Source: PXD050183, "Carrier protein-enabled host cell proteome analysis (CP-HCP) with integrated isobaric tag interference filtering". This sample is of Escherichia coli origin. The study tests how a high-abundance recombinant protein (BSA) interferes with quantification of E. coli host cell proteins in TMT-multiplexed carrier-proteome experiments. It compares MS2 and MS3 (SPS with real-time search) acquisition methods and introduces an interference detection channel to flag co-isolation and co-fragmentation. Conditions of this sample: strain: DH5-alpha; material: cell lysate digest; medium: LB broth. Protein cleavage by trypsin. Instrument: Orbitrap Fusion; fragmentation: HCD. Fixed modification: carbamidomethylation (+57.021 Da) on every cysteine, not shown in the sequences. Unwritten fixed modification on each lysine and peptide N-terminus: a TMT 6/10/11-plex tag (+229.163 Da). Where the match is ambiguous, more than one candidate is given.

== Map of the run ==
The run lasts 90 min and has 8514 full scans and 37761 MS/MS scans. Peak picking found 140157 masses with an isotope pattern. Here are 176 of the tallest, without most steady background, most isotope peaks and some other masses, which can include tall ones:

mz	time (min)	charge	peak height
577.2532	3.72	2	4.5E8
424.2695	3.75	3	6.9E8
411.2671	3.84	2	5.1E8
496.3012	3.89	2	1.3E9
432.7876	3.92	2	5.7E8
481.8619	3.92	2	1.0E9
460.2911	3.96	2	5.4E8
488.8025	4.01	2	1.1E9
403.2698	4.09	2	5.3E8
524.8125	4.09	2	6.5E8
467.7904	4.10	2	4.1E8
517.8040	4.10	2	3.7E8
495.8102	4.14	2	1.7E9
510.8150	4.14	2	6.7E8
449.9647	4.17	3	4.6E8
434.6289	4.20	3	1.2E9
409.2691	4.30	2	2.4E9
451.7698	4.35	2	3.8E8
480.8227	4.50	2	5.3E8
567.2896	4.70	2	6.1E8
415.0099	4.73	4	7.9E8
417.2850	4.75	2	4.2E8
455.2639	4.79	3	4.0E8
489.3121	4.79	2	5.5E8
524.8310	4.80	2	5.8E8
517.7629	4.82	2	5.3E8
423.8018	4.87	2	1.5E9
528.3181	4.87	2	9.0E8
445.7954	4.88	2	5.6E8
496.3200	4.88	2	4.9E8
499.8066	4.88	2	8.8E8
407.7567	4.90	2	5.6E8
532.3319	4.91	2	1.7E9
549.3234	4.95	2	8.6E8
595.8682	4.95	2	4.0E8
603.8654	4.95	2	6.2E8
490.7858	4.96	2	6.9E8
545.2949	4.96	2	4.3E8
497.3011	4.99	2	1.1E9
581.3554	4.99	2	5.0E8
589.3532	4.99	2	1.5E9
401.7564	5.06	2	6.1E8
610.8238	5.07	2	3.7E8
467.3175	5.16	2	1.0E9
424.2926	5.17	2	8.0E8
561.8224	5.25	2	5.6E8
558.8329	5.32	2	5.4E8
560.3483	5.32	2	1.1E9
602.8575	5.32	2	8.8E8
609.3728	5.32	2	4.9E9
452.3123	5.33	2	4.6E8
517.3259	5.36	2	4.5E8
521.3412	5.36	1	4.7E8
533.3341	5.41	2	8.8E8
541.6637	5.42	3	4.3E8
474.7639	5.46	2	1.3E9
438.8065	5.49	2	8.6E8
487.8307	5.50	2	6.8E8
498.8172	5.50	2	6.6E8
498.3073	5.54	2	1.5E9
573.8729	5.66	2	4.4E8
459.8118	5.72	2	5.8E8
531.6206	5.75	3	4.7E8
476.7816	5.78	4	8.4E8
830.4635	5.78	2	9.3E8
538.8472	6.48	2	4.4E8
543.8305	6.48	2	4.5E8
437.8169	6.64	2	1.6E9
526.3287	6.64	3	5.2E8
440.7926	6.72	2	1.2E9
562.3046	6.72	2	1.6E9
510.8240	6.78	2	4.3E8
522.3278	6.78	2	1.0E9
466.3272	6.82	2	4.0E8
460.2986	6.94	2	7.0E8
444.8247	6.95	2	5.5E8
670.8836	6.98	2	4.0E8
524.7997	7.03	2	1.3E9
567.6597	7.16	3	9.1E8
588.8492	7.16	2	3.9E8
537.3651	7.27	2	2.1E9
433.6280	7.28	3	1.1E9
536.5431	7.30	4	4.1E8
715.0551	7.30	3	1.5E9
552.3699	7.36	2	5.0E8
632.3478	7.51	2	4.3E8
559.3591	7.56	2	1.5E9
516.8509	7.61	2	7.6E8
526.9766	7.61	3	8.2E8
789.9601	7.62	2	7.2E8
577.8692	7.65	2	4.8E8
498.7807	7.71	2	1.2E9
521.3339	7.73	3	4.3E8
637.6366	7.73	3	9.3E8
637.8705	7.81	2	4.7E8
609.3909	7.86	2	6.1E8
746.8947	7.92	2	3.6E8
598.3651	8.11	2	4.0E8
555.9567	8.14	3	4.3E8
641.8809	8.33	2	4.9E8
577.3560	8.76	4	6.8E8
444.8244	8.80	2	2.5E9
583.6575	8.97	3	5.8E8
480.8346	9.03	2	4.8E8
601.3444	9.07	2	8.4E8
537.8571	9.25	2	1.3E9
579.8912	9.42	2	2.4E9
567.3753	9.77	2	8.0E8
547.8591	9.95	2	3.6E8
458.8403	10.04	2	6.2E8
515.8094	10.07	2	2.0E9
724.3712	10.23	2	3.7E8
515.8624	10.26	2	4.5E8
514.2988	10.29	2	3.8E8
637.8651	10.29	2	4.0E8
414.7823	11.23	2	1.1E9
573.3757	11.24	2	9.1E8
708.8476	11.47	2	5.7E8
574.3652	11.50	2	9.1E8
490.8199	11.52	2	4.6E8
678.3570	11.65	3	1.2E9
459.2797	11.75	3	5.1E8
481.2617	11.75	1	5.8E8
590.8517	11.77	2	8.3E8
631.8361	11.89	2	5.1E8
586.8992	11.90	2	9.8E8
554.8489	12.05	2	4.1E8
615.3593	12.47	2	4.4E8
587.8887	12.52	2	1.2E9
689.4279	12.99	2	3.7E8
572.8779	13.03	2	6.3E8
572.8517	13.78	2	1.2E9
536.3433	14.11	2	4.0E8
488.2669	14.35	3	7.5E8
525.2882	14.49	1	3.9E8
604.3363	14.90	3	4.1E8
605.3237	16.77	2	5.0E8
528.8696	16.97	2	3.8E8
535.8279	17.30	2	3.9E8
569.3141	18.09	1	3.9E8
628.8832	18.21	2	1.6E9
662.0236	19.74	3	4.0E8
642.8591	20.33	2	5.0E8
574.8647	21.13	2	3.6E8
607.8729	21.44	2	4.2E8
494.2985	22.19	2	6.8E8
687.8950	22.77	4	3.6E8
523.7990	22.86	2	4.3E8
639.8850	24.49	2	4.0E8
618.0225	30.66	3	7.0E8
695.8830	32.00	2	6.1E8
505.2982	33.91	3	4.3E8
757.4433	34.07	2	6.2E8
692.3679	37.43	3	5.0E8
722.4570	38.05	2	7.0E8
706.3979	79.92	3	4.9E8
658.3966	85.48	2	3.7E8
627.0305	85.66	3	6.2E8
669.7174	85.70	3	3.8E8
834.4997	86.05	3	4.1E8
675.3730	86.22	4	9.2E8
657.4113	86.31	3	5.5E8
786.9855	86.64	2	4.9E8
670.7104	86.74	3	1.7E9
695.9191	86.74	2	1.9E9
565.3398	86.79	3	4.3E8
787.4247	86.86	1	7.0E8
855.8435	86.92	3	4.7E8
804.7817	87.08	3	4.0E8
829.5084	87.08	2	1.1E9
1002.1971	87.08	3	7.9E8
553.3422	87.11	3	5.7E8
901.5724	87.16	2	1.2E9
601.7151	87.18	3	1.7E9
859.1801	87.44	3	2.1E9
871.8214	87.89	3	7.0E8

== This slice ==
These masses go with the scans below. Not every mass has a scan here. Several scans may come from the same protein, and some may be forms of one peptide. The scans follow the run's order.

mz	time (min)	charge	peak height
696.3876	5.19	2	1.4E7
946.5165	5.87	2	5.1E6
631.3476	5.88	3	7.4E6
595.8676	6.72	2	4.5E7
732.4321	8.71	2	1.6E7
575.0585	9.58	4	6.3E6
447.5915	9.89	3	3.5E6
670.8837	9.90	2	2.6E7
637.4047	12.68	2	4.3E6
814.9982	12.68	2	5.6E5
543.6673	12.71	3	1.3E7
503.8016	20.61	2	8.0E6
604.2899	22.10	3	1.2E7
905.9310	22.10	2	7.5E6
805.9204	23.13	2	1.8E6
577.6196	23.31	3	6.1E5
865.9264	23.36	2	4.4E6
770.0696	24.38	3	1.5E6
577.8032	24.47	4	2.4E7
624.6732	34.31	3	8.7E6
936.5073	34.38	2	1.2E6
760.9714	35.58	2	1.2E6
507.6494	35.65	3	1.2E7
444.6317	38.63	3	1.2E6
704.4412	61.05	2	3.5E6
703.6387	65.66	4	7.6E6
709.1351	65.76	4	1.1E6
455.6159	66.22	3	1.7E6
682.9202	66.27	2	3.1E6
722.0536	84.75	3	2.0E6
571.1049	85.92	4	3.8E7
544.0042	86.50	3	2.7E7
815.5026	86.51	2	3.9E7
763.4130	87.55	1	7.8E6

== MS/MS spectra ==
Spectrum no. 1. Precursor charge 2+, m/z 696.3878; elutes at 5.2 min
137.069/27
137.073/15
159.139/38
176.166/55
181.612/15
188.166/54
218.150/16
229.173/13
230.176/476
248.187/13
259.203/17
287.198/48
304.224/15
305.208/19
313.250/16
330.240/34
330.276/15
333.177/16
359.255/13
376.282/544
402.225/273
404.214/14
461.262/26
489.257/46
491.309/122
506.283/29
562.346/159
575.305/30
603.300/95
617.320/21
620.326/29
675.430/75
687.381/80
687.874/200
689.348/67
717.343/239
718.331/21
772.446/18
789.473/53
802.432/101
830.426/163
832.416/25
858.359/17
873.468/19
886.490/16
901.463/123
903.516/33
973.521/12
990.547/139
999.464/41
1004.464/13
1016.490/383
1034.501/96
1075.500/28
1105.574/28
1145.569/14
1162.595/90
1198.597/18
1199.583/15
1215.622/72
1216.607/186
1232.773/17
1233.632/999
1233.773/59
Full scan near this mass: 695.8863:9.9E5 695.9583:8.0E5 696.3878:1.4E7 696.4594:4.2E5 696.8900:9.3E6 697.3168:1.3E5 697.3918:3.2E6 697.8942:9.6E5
Peak assignments: y1 +K = 376.282, y2 +D = 491.309, y3 +A = 562.346, y4 +L = 675.430, y5 +N = 789.473, y6 +N = 903.516, y7 +S = 990.547, y8 +D = 1105.574, b1 +G = 287.198, b2 +D = 402.225, b3 +S = 489.257, b4 +N = 603.300, b5 +N = 717.343, b6 +L = 830.426, b7 +A = 901.463, b8 +D = 1016.490, y1-NH3 = 359.255, y5-NH3 = 772.446, y6-NH3 = 886.490, y7-NH3 = 973.521, b8-NH3 = 999.464, a1 = 259.203, a3 = 461.262, a4 = 575.305, a5 = 689.348, a6 = 802.432, a7 = 873.468, precursor-H2O++ = 687.381, precursor-NH3++ = 687.874
Peptide call: GDSNNLADK (99%)
From: Alanine--tRNA ligase (alaS, P00957)

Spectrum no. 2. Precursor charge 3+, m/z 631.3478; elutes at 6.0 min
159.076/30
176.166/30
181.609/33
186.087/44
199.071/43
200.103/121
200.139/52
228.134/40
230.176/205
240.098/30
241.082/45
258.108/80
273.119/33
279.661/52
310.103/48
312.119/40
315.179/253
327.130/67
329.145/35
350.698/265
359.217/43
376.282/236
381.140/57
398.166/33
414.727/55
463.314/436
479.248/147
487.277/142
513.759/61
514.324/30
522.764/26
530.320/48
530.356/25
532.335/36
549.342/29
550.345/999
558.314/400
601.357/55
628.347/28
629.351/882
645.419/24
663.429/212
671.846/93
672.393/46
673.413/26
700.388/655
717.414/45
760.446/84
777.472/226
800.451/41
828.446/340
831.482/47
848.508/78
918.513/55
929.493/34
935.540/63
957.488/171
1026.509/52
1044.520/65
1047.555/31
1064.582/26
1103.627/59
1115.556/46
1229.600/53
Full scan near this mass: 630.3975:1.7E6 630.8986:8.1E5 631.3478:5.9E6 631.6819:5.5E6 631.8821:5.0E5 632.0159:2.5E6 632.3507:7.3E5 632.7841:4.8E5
Peak assignments: y1 +K = 376.282, y2 +S = 463.314, y3 +S = 550.345, y4 +L = 663.429, y5 +N = 777.472, y6 +A = 848.508, y7 +S = 935.540, y8 +E = 1064.582, b1 +E = 359.217, b2 +Q = 487.277, b3 +A = 558.314, b4 +A = 629.351, b5 +A = 700.388, b6 +Q = 828.446, b7 +E = 957.488, b8 +S = 1044.520, b9 +A = 1115.556, b10 +N = 1229.600, y3-H2O = 532.335, y4-H2O = 645.419, y5-NH3 = 760.446, y6-NH3 = 831.482, y7-NH3 = 918.513, y8-NH3 = 1047.555, b8-H2O = 1026.509, a3 = 530.320, a4 = 601.357, a5 = 672.393, a6 = 800.451, a7 = 929.493, int. SA = 159.076, int. AN = 186.087, int. QA = 200.103, int. NL-CO = 200.139, int. NL = 228.134, int. QE-H2O = 240.098, int. QE = 258.108, int. SAN = 273.119, int. AQE = 329.145
Peptide call: EQAAAQESANLSSK (99%)
From: Alanine--tRNA ligase (alaS, P00957)

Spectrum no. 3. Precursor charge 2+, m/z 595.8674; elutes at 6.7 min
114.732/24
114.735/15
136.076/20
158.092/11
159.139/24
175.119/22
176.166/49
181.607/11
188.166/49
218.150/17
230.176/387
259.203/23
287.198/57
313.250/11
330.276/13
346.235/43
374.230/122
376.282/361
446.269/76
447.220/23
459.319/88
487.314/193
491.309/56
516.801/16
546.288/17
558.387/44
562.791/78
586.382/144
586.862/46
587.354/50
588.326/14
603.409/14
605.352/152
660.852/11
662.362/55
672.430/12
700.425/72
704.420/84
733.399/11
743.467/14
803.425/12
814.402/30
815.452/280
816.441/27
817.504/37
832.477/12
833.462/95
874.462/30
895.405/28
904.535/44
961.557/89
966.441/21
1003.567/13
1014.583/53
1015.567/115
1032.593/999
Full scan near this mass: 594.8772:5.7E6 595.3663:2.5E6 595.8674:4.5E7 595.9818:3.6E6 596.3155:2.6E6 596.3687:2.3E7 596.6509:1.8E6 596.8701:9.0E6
Peak assignments: y1 +K = 376.282, y2 +D = 491.309, y3 +N = 605.352, y4 +V = 704.420, y5 +L = 817.504, y6 +S = 904.535, b1 +G = 287.198, b2 +S = 374.230, b3 +L = 487.314, b4 +V = 586.382, b5 +N = 700.425, b6 +D = 815.452, y3-NH3 = 588.326, a1 = 259.203, a2 = 346.235, a3 = 459.319, a4 = 558.387, a5 = 672.430, precursor-H2O++ = 586.862, precursor-NH3++ = 587.354
Peptide call: GSLVNDK (99%)
From: Alanine--tRNA ligase (alaS, P00957)

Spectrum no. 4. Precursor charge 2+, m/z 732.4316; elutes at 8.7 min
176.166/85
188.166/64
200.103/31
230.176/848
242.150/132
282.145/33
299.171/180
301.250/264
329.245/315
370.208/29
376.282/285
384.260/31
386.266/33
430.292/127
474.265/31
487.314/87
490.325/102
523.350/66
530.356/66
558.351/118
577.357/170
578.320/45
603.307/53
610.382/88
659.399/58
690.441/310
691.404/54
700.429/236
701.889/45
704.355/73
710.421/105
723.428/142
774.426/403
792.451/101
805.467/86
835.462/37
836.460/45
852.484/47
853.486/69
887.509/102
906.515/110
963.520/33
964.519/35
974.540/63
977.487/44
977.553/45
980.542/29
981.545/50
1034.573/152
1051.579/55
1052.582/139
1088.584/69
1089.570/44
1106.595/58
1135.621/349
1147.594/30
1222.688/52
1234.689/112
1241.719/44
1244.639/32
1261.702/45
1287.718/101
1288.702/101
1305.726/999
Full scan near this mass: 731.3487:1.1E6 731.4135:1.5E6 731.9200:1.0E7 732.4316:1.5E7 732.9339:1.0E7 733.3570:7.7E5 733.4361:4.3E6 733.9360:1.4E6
Peak assignments: y1 +K = 376.282, y2 +N = 490.325, y3 +S = 577.357, y4 +L = 690.441, y5 +D = 805.467, y6 +T = 906.515, y7 +A = 977.553, y8 +G = 1034.573, y9 +T = 1135.621, b1 +V = 329.245, b2 +T = 430.292, b3 +G = 487.314, b4 +A = 558.351, b5 +T = 659.399, b6 +D = 774.426, b7 +L = 887.509, b8 +S = 974.540, b9 +N = 1088.584, a1 = 301.250, a4 = 530.356, precursor-H2O++ = 723.428
Peptide call: VTGATDLSNK (99%)
From: Alanine--tRNA ligase (alaS, P00957)

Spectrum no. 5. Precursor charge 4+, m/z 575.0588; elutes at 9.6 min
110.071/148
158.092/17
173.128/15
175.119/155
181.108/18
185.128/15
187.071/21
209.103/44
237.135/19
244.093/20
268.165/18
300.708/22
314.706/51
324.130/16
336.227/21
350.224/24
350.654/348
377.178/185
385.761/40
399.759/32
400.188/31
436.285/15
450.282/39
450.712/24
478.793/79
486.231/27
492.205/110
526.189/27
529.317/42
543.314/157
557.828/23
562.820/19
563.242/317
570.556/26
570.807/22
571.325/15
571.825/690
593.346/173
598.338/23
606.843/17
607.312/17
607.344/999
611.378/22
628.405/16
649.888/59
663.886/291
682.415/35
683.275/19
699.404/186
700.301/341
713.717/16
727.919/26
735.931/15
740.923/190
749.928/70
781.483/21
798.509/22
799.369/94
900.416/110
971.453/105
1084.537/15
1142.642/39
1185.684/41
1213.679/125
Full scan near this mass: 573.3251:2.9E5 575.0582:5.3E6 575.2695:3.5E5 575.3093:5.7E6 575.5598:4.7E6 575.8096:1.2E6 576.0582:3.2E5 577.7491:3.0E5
Peak assignments: y1 +R = 175.119, y3 +SD = 377.178, y4 +D = 492.205, y5 +A = 563.242, y6 +H = 700.301, y6++ = 350.654, y7 +V = 799.369, y7++ = 400.188, y8 +T = 900.416, y8++ = 450.712, y9 +A = 971.453, y9++ = 486.231, y10 +I = 1084.537, b3 +RIE = 628.405, b3++ = 314.706, b4++ +A = 350.224, b5 +V = 798.509, b5++ = 399.759, b6++ +T = 450.282, b7++ +G = 478.793, b8++ +E = 543.314, b9 +G = 1142.642, b9++ = 571.825, b10 +A = 1213.679, b10++ = 607.344, b11++ +I = 663.886, b12++ +A = 699.404, b13++ +T = 749.928, y1-NH3 = 158.092, y6-NH3 = 683.275, b3-NH3 = 611.378, b4-NH3 = 682.415, b5-NH3 = 781.483, b9-H2O++ = 562.820, b10-H2O++ = 598.338, b13-H2O++ = 740.923, a10 = 1185.684, precursor-H2O++++ = 570.556, precursor-NH3++++ = 570.807, int. HA-CO = 181.108, int. AI = 185.128, int. GE = 187.071, int. HA = 209.103, int. VH = 237.135, int. GEG = 244.093, int. HAD = 324.130, imm. H = 110.071
Peptide call: RIEAVTGEGAIATVHADSDR (99%)
From: Alanine--tRNA ligase (alaS, P00957)

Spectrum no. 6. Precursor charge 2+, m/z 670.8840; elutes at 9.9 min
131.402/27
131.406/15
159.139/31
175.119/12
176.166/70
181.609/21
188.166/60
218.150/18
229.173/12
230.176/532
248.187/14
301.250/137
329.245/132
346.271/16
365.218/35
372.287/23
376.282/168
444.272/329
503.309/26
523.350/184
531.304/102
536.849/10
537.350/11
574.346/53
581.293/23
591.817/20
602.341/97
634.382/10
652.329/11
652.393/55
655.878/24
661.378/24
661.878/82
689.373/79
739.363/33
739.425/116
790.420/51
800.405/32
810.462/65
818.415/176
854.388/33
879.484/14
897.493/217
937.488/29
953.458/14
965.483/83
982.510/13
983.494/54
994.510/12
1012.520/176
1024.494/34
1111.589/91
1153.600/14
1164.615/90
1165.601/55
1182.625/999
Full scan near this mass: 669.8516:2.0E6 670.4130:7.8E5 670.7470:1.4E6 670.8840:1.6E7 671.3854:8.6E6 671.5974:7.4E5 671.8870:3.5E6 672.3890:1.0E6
Peak assignments: y1 +K = 376.282, y2 +F = 523.350, y3 +E = 652.393, y4 +S = 739.425, y5 +A = 810.462, y6 +S = 897.493, y7 +D = 1012.520, b1 +V = 329.245, b2 +D = 444.272, b3 +S = 531.304, b4 +A = 602.341, b5 +S = 689.373, b6 +E = 818.415, b7 +F = 965.483, y3-H2O = 634.382, y6-H2O = 879.484, y7-H2O = 994.510, b6-H2O = 800.405, a1 = 301.250, a3 = 503.309, a4 = 574.346, a5 = 661.378, a6 = 790.420, a7 = 937.488, precursor-H2O++ = 661.878
Peptide call: VDSASEFK (99%)
From: Alanine--tRNA ligase (alaS, P00957)

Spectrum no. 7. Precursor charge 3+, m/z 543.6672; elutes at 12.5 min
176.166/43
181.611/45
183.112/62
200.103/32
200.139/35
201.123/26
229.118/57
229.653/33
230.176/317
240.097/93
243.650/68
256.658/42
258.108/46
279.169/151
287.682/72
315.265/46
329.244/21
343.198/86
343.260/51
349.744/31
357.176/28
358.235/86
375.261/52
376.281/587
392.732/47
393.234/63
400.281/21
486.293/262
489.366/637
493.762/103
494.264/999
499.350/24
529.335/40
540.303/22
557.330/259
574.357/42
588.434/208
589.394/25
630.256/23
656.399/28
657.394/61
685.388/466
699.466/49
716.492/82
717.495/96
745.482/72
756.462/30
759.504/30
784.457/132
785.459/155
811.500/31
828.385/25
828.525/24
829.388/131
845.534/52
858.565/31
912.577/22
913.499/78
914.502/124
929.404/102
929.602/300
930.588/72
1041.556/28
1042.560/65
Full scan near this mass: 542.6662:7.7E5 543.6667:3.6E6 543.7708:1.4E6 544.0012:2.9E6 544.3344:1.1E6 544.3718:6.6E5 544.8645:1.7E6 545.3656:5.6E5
Peak assignments: y1 +K = 376.281, y2 +L = 489.366, y3 +V = 588.434, y4 +Q = 716.492, y5 +E = 845.534, b1 +Q = 358.235, b2 +Q = 486.293, b3 +A = 557.330, b4 +Q = 685.388, b5 +V = 784.457, b6 +E = 913.499, b7 +Q = 1041.556, y4-NH3 = 699.466, y5-NH3 = 828.525, b3-NH3 = 540.303, a3 = 529.335, a4 = 657.394, a5 = 756.462, int. QA = 200.103, int. VE-CO = 201.123, int. VE = 229.118, int. EQ = 258.108
Peptide call: QQAQVEQVLK (99%)
From: Alanine--tRNA ligase (alaS, P00957)

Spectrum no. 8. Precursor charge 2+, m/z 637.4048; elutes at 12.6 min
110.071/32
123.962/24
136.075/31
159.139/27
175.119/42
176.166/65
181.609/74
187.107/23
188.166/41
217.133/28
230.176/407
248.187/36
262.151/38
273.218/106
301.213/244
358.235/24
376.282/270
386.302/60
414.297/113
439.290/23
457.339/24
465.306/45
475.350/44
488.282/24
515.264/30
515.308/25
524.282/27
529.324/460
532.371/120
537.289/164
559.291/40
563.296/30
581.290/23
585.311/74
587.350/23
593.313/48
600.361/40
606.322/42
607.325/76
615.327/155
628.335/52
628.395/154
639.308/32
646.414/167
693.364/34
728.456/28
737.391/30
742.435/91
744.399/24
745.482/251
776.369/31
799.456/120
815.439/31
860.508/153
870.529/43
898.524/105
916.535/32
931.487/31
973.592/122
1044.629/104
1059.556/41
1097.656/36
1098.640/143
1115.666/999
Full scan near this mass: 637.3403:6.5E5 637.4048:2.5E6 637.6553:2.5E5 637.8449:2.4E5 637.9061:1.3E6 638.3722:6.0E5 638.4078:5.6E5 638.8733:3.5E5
Peak assignments: y1 +K = 376.282, y2 +V = 475.350, y3 +G = 532.371, y4 +N = 646.414, y5 +V = 745.482, y6 +D = 860.508, y7 +I = 973.592, b1 +A = 301.213, b2 +I = 414.297, b3 +D = 529.324, b4 +V = 628.395, b5 +N = 742.435, b6 +G = 799.456, b7 +V = 898.524, y2-H2O = 457.339, y5-NH3 = 728.456, a1 = 273.218, a2 = 386.302, a7 = 870.529
Peptide call: AIDVNGVK (99%)
From: Alanine--tRNA ligase (alaS, P00957)

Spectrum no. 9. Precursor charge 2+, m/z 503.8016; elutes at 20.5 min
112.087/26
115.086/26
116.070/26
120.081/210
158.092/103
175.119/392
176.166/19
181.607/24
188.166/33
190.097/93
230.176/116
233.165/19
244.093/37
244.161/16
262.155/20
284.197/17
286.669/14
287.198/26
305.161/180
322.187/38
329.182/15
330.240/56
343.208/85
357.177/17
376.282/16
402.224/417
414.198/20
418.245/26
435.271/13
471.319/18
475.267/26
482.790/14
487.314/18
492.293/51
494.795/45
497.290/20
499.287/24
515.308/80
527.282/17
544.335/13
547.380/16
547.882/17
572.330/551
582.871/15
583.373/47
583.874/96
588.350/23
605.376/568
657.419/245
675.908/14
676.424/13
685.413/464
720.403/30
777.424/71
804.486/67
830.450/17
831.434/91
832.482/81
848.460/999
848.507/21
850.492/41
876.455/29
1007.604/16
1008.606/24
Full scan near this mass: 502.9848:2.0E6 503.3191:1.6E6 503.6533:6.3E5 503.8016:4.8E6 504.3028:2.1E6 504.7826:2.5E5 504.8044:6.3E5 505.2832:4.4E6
Peak assignments: y1 +R = 175.119, y2 +F = 322.187, y3 +L = 435.271, y4 +G = 492.293, y5 +I = 605.376, y6 +D = 720.403, b4 = 572.330, b5 +L = 685.413, b6 +F = 832.482, y1-NH3 = 158.092, y2-NH3 = 305.161, y3-NH3 = 418.245, y4-NH3 = 475.267, y5-NH3 = 588.350, b3-H2O = 497.290, a6 = 804.486, precursor-H2O++ = 494.795, int. IGL = 284.197, imm. R-NH3 = 112.087, imm. F = 120.081
Peptide call: GDIGLFR (99%)
From: Alanine--tRNA ligase (alaS, P00957)

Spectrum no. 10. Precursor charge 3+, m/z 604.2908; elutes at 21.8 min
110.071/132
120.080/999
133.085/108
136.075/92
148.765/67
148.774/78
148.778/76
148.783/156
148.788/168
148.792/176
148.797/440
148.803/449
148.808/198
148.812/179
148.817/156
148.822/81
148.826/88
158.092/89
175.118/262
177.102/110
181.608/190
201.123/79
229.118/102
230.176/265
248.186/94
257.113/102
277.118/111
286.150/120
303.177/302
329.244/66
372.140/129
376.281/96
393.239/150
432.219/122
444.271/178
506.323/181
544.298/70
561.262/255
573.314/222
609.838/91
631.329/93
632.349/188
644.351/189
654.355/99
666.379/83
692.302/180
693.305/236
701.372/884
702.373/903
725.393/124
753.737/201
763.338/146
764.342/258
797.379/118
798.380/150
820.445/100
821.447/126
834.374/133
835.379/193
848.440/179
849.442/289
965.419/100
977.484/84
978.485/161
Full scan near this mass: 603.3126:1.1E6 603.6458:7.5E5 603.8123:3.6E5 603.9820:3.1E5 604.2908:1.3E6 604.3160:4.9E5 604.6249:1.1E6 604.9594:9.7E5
Peak assignments: y1 +R = 175.118, y2 +Q = 303.177, y3 +E = 432.219, y4 +E = 561.262, y5 +M = 692.302, y6 +A = 763.338, y7 +A = 834.374, b1 +V = 329.244, b2 +D = 444.271, b3 +E = 573.314, b4 +A = 644.351, b5 +G = 701.372, b6 +F = 848.440, b7 +E = 977.484, y1-NH3 = 158.092, y2-NH3 = 286.150, a6 = 820.445, imm. F = 120.080
Peptide call: VDEAGFEAAMEEQR (99%)
From: Alanine--tRNA ligase (alaS, P00957)

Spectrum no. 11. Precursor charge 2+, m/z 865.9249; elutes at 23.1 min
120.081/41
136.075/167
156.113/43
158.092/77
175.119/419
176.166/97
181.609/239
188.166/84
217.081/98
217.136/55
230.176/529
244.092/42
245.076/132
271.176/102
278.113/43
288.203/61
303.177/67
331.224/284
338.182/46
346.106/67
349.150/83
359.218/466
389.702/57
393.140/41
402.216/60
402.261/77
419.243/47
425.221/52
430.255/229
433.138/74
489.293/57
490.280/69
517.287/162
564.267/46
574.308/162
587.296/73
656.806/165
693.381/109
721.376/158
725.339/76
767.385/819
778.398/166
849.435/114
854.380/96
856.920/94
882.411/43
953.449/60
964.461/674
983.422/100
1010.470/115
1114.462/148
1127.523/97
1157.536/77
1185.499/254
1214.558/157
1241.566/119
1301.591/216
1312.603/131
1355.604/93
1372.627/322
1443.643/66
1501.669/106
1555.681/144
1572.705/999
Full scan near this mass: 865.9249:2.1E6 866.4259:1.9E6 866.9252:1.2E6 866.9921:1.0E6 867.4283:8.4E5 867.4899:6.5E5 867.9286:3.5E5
Peak assignments: y1 +R = 175.119, y2 +I = 288.203, y3 +M = 419.243, y4 +A = 490.280, y6 +YN = 767.385, y7 +D = 882.411, y8 +A = 953.449, y9 +G = 1010.470, y10 +F = 1157.536, y11 +G = 1214.558, y12 +S = 1301.591, y13 +A = 1372.627, b1 +E = 359.218, b2 +A = 430.255, b3 +S = 517.287, b4 +G = 574.308, b5 +F = 721.376, b6 +G = 778.398, b7 +A = 849.435, b8 +D = 964.461, b9 +Y = 1127.523, b10 +N = 1241.566, b11 +A = 1312.603, b12 +M = 1443.643, y1-NH3 = 158.092, y2-NH3 = 271.176, y3-NH3 = 402.216, y5-NH3 = 587.296, y13-NH3 = 1355.604, a1 = 331.224, a2 = 402.261, a3 = 489.293, a5 = 693.381, precursor-H2O++ = 856.920, int. GAD = 244.092, int. YN = 278.113, int. YNA = 349.150, int. DYN = 393.140, imm. F = 120.081, imm. Y = 136.075
Peptide call: EASGFGADYNAMIR (99%)
From: Alanine--tRNA ligase (alaS, P00957)

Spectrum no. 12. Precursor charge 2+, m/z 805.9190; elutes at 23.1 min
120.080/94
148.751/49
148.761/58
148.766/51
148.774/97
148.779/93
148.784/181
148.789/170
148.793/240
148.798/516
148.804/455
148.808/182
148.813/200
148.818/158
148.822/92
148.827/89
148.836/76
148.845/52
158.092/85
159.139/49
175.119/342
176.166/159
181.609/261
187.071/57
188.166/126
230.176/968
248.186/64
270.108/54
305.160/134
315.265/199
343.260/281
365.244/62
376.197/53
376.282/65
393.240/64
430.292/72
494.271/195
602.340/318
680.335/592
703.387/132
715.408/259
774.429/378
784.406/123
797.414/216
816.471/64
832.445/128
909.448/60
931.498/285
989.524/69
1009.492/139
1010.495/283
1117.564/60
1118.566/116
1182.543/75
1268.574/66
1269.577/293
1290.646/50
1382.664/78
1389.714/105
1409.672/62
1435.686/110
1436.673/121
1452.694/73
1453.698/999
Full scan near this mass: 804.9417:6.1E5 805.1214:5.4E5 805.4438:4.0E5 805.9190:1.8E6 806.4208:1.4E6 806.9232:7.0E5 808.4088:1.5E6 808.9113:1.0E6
Peak assignments: y1 +R = 175.119, y4 +TAF = 494.271, y6 +GE = 680.335, y9 +TLD = 1009.492, y12 +SGD = 1268.574, b1 +L = 343.260, b2 +S = 430.292, b4 +GD = 602.340, b5 +T = 703.387, b6 +L = 816.471, b7 +D = 931.498, b9 +GE = 1117.564, y1-NH3 = 158.092, y2-NH3 = 305.160, y3-NH3 = 376.197, a1 = 315.265, precursor-NH3++ = 797.414, imm. F = 120.080
Peptide call: LSGDTLDGETAFR (99%)
From: Alanine--tRNA ligase (alaS, P00957)

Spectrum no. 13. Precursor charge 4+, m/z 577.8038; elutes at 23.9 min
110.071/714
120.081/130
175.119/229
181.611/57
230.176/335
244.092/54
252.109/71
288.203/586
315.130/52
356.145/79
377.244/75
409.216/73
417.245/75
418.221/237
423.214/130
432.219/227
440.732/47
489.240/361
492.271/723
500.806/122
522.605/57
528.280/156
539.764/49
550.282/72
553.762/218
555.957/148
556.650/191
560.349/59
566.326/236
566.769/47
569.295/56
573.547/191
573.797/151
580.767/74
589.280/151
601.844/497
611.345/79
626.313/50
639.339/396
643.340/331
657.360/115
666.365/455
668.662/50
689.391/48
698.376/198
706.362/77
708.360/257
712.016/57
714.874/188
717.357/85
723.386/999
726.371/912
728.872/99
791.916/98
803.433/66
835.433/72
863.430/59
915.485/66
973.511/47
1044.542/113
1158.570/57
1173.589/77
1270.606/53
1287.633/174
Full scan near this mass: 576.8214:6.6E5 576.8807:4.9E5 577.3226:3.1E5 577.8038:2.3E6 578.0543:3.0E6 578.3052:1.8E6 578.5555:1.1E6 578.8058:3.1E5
Peak assignments: y1 +R = 175.119, y2 +I = 288.203, y3 +E = 417.245, y5 +PE = 643.340, y6++ +K = 500.806, y7++ +M = 566.326, y8++ +A = 601.844, y9++ +E = 666.365, y10++ +N = 723.386, y11++ +H = 791.916, y11+++ = 528.280, y12++ +S = 835.433, y12++++ = 418.221, b1 +F = 377.244, b2 +D = 492.271, b3 +F = 639.339, b4 +S = 726.371, b5 +H = 863.430, b5++ = 432.219, b6++ +N = 489.240, b7++ +E = 553.762, b8++ +A = 589.280, b10+++ +MK = 555.957, y5-NH3 = 626.313, y9-H2O++ = 657.360, y10-NH3++ = 714.874, b4-H2O = 708.360, b5-H2O++ = 423.214, b8-NH3++ = 580.767, a3 = 611.345, a4 = 698.376, precursor-NH3++++ = 573.547, int. NE = 244.092, int. HN = 252.109, int. NEA = 315.130, int. PEE = 356.145, int. AMK = 560.349, int. EAMK = 689.391, imm. H = 110.071, imm. F = 120.081, precursor-NH3++++ 13C = 573.797
Peptide call: FDFSHNEAMKPEEIR (99%)
From: Alanine--tRNA ligase (alaS, P00957)

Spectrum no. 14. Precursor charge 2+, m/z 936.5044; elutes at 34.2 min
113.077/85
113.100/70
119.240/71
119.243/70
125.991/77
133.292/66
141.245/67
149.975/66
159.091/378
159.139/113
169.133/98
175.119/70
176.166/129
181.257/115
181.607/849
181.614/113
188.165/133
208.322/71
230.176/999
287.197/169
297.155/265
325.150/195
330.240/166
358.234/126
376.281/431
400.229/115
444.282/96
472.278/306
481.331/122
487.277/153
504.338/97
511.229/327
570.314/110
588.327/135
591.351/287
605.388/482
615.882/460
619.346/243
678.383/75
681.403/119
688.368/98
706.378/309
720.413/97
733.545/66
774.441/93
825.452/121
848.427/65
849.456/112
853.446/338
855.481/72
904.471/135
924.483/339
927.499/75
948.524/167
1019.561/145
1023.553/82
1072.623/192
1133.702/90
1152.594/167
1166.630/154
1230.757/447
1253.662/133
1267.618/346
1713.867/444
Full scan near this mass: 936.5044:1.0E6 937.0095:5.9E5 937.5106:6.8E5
Peak assignments: y1 +K = 376.281, y2 +Q = 504.338, y3 +T = 605.388, y4 +D = 720.413, y5 +E = 849.456, y6 +V = 948.524, y7 +A = 1019.561, y8 +F = 1166.630, y9 +S = 1253.662, b1 +G = 287.197, b2 +A = 358.234, b3 +N = 472.278, b4 +F = 619.346, b5 +S = 706.378, b6 +F = 853.446, b7 +A = 924.483, b8 +V = 1023.553, b9 +E = 1152.594, b10 +D = 1267.618, b5-H2O = 688.368, a2 = 330.240, a3 = 444.282, a4 = 591.351, a5 = 678.383, a6 = 825.452, precursor-H2O++ = 927.499
Peptide call: GANFSFAVEDTQK (99%)
From: Alanine--tRNA ligase (alaS, P00957)

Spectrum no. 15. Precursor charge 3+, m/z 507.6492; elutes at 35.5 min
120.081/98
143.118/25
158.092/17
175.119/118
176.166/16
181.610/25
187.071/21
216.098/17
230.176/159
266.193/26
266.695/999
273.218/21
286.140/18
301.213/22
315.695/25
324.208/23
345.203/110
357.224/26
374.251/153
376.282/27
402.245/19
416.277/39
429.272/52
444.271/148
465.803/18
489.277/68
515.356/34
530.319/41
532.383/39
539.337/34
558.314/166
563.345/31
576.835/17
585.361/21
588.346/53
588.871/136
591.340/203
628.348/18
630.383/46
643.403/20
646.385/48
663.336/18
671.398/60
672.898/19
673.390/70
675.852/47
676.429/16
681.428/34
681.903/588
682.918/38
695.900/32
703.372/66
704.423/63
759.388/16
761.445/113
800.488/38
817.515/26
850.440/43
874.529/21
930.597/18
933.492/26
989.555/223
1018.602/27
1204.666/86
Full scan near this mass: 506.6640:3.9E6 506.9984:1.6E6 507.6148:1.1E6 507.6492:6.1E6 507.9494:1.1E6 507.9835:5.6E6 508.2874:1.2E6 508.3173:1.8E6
Peak assignments: y1 +R = 175.119, y2 +K = 532.383, y2++ = 266.695, y3++ +D = 324.208, y5 +GL = 817.515, y6 +L = 930.597, y6++ = 465.803, y7++ +F = 539.337, y8++ +V = 588.871, b1 +D = 345.203, b2 +V = 444.271, b3 +F = 591.340, b4 +L = 704.423, b5 +G = 761.445, b6 +L = 874.529, b7 +D = 989.555, y1-NH3 = 158.092, y2-NH3 = 515.356, y3-NH3 = 630.383, y3-NH3++ = 315.695, y5-NH3 = 800.488, a2 = 416.277, a3 = 563.345, a4 = 676.429, int. GLD = 286.140, int. GLDK = 643.403, imm. F = 120.081
Peptide call: DVFLGLDKR (99%)
From: Alanine--tRNA ligase (alaS, P00957)

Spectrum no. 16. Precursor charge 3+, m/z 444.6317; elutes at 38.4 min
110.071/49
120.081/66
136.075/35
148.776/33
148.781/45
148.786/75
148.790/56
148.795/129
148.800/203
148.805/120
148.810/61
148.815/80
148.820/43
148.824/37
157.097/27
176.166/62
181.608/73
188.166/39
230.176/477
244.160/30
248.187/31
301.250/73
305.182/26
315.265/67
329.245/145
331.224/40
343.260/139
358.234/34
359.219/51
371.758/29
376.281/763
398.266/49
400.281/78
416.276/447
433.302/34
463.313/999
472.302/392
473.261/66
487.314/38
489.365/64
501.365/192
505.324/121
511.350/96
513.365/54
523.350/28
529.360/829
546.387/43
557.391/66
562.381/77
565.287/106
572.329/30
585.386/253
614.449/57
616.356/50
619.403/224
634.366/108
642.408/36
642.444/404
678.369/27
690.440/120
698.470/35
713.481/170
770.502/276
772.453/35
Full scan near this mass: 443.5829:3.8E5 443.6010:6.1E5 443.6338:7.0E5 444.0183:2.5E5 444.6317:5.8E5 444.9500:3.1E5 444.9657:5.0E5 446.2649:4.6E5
Peak assignments: y1 +K = 376.281, y2 +S = 463.313, y3 +V = 562.381, y4 +G = 619.403, y5 +A = 690.440, b1 +V = 329.245, b2 +S = 416.276, b3 +L = 529.360, b4 +I = 642.444, b5 +A = 713.481, b6 +G = 770.502, b2-H2O = 398.266, b3-H2O = 511.350, a1 = 301.250, a3 = 501.365, a4 = 614.449, int. GV = 157.097
Peptide call: VSLIAGVSK (99%)
From: Alanine--tRNA ligase (alaS, P00957)

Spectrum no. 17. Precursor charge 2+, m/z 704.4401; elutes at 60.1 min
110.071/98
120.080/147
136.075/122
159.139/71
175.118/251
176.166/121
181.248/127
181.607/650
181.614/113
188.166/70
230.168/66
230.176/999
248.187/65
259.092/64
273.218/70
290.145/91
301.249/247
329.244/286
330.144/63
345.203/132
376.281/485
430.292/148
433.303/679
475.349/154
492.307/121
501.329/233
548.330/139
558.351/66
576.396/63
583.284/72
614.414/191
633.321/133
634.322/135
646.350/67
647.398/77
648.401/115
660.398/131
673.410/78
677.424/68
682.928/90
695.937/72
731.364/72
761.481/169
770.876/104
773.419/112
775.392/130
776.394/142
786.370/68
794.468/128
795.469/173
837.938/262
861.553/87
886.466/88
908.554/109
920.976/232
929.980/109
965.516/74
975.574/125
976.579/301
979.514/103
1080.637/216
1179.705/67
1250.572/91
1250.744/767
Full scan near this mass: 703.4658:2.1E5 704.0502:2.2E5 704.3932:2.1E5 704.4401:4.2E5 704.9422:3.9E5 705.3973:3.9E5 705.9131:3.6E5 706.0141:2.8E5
Peak assignments: y1 +K = 376.281, y2 +G = 433.303, y3 +D = 548.330, y4 +V = 647.398, y5 +F = 794.468, b1 +V = 329.244, b2 +T = 430.292, b3 +A = 501.329, b4 +L = 614.414, b5 +F = 761.481, b7 +VD = 975.574, a1 = 301.249, precursor-NH3++ = 695.937, imm. F = 120.080
Peptide call: VTALFVDGK (99%)
From: Alanine--tRNA ligase (alaS, P00957)

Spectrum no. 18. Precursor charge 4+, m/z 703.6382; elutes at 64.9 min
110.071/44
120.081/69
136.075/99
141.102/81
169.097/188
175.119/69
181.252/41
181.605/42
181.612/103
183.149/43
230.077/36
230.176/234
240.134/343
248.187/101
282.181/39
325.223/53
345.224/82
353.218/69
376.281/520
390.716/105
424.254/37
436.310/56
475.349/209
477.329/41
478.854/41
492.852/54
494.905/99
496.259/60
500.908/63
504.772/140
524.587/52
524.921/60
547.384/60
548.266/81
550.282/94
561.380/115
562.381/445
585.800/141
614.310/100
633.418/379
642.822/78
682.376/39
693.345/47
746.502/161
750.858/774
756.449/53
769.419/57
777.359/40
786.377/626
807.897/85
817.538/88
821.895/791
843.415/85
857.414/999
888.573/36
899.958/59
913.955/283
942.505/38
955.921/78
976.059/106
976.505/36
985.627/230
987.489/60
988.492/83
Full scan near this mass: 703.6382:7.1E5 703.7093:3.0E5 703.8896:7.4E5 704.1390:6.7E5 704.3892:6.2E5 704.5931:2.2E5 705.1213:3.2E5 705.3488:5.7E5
Peak assignments: y1 +K = 376.281, y2 +V = 475.349, y3 +S = 562.381, y4 +A = 633.418, y5 +L = 746.502, y6 +A = 817.538, y7 +A = 888.573, y8 +P = 985.627, b6 = 769.419, b9++ +MAQ = 550.282, b10++ +A = 585.800, b11++ +G = 614.310, b12++ +G = 642.822, b13++ +T = 693.345, b14++ +D = 750.858, b15++ +A = 786.377, b16++ +A = 821.895, b17++ +A = 857.414, b18++ +L = 913.955, int. PA-CO = 141.102, int. PA = 169.097, int. PAA = 240.134, int. ALP = 282.181, int. AALP = 353.218, int. PAALA = 424.254
Peptide call: GGGRPDMAQAGGTDAAALPAALASVK (99%)
From: Alanine--tRNA ligase (alaS, P00957)

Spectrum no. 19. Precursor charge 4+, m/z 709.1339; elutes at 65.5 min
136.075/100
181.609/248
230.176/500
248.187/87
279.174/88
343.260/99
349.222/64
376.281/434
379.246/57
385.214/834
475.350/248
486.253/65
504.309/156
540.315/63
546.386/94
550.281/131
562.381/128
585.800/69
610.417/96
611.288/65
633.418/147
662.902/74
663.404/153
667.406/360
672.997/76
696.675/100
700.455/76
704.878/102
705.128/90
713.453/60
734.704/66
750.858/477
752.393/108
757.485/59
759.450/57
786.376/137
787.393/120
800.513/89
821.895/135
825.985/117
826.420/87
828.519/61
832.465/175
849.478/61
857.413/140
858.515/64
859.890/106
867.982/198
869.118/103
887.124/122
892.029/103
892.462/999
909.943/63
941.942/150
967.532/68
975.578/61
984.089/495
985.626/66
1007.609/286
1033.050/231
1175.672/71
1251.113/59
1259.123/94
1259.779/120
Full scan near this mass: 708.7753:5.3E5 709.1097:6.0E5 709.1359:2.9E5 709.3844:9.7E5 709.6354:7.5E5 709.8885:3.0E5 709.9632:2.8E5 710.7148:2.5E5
Peak assignments: none
Peptide call: unidentified

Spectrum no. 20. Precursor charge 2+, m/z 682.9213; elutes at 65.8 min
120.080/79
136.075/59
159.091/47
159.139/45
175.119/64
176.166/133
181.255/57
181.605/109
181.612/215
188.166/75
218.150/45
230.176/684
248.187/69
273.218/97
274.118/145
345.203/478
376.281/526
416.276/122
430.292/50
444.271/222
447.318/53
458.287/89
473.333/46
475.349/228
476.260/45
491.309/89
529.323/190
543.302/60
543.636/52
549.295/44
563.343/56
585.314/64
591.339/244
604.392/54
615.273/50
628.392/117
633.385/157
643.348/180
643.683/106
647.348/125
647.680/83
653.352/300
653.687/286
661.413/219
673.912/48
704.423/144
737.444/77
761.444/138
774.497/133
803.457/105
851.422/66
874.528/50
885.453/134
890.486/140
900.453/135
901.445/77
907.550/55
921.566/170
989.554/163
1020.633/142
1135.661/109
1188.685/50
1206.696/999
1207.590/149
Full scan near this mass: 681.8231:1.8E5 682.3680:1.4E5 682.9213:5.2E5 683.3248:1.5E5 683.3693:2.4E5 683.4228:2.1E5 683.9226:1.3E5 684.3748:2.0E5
Against scan 15, the neutral mass is about 156.10 Da lighter. Shared peaks include scan 15's b1, b2, b3, b4, b5, b6 and b7. Shifted by that mass: that scan's y2 to 376.281 (y1 here), y5 to 661.413 (y4 here), y6 to 774.497 (y5 here).
Peak assignments: y1 +K = 376.281, y2 +D = 491.309, y3 +L = 604.392, y4 +G = 661.413, y5 +L = 774.497, y6 +F = 921.566, y7 +V = 1020.633, b1 +D = 345.203, b2 +V = 444.271, b3 +F = 591.339, b4 +L = 704.423, b5 +G = 761.444, b6 +L = 874.528, b7 +D = 989.554, a2 = 416.276, a3 = 563.343, precursor-H2O++ = 673.912, imm. F = 120.080
Peptide call: DVFLGLDK (99%)
From: Alanine--tRNA ligase (alaS, P00957)

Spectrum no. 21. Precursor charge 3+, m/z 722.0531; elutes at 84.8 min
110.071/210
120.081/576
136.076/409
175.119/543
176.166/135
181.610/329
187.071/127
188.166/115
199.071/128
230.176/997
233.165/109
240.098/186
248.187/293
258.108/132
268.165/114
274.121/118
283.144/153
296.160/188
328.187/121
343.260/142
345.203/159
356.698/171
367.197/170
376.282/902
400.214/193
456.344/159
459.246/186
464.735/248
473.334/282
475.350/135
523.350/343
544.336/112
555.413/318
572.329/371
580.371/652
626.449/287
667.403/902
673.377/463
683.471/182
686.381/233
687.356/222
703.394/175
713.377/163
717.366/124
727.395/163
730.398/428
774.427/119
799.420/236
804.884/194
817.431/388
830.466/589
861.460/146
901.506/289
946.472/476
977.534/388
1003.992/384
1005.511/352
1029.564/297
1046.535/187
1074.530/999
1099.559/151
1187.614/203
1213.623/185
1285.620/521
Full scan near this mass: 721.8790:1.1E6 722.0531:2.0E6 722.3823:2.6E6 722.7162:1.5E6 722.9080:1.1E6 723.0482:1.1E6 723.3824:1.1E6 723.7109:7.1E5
Peak assignments: y1 +K = 376.282, y2 +F = 523.350, y3 +G = 580.371, y4 +S = 667.403, y5 +Y = 830.466, y6 +F = 977.534, b1 +D = 345.203, b2 +N = 459.246, b3 +L = 572.329, b4 +T = 673.377, b5 +G = 730.398, b6 +S = 817.431, b7 +E = 946.472, b8 +Q = 1074.530, b9 +I = 1187.614, b5-NH3 = 713.377, b6-H2O = 799.420, a3 = 544.336, a8 = 1046.535, int. EQ-H2O = 240.098, int. EQ = 258.108, imm. F = 120.081, imm. Y = 136.076
Peptide call: DNLTGSEQIFYSGFK (99%)
From: Tol-Pal system protein TolQ (tolQ, P0ABV0)

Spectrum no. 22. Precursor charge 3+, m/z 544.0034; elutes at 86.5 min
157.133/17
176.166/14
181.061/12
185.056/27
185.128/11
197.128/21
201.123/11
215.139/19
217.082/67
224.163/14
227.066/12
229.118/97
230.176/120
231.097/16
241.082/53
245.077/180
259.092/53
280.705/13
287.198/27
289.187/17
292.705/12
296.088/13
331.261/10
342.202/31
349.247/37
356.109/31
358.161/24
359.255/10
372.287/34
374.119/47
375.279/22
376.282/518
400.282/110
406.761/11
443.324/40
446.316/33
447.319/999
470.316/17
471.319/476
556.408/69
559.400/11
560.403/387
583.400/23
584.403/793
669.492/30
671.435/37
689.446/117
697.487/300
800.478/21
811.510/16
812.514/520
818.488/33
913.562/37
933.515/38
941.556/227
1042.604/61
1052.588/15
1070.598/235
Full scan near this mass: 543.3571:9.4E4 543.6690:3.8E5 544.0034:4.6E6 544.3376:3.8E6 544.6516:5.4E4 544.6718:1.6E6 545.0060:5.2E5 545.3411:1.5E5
Peak assignments: y1 +K = 376.282, y2 +A = 447.319, y2++ = 224.163, y3 +L = 560.403, y3++ = 280.705, y4 +E = 689.446, y5 +E = 818.488, y6 +D = 933.515, b1 +G = 287.198, b2 +L = 400.282, b3 +A = 471.319, b4 +L = 584.403, b5 +L = 697.487, b6 +D = 812.514, b7 +E = 941.556, b8 +E = 1070.598, y1-NH3 = 359.255, y4-H2O = 671.435, y5-H2O = 800.478, b8-H2O = 1052.588, a2 = 372.287, a3 = 443.324, a4 = 556.408, a5 = 669.492, a7 = 913.562, a8 = 1042.604, int. LA-CO = 157.133, int. LA = 185.128
Peptide call: GLALLDEELAK (99%)
From: Alanine--tRNA ligase (alaS, P00957)

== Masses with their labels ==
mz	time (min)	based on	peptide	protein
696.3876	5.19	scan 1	GDSNNLADK	alaS
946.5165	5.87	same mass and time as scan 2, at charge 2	EQAAAQESANLSSK	alaS
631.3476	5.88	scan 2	EQAAAQESANLSSK	alaS
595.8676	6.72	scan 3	GSLVNDK	alaS
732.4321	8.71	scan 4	VTGATDLSNK	alaS
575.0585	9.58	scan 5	RIEAVTGEGAIATVHADSDR	alaS
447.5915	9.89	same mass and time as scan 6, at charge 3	VDSASEFK	alaS
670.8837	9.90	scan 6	VDSASEFK	alaS
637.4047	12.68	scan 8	AIDVNGVK	alaS
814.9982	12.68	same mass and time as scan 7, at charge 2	QQAQVEQVLK	alaS
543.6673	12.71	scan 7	QQAQVEQVLK	alaS
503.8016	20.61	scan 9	GDIGLFR	alaS
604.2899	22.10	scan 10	VDEAGFEAAMEEQR	alaS
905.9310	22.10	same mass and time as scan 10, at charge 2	VDEAGFEAAMEEQR	alaS
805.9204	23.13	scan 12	LSGDTLDGETAFR	alaS
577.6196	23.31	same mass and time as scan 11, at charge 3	EASGFGADYNAMIR	alaS
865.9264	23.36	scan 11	EASGFGADYNAMIR	alaS
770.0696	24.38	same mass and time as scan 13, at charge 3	FDFSHNEAMKPEEIR	alaS
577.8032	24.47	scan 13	FDFSHNEAMKPEEIR	alaS
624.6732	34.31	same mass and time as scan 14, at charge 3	GANFSFAVEDTQK	alaS
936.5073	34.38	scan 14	GANFSFAVEDTQK	alaS
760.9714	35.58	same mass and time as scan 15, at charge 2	DVFLGLDKR	alaS
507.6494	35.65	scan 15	DVFLGLDKR	alaS
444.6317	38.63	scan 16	VSLIAGVSK	alaS
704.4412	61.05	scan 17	VTALFVDGK	alaS
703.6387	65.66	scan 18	GGGRPDMAQAGGTDAAALPAALASVK	alaS
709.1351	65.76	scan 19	unknown	-
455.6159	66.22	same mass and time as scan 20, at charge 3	DVFLGLDK	alaS
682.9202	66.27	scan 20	DVFLGLDK	alaS
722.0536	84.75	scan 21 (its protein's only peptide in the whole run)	DNLTGSEQIFYSGFK	tolQ (rests on one peptide)
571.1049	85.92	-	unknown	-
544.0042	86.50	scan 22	GLALLDEELAK	alaS
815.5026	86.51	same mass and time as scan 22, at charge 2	GLALLDEELAK	alaS
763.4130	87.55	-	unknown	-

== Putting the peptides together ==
- Scans 1, 2, 3, 4, 5, 6, 7, 8, 9, 10, 11, 12, 13, 14, 15, 16, 17, 18, 20 and 22: 20 peptides of Alanine--tRNA ligase (alaS, P00957). These scans cover residues 49-57, 270-279, 352-361, 374-397, 420-433, 438-459, 470-478, 514-526, 586-592, 596-610, 675-681, 694-713, 723-731, 751-772, 812-820 and 843-868 of its 876 residues.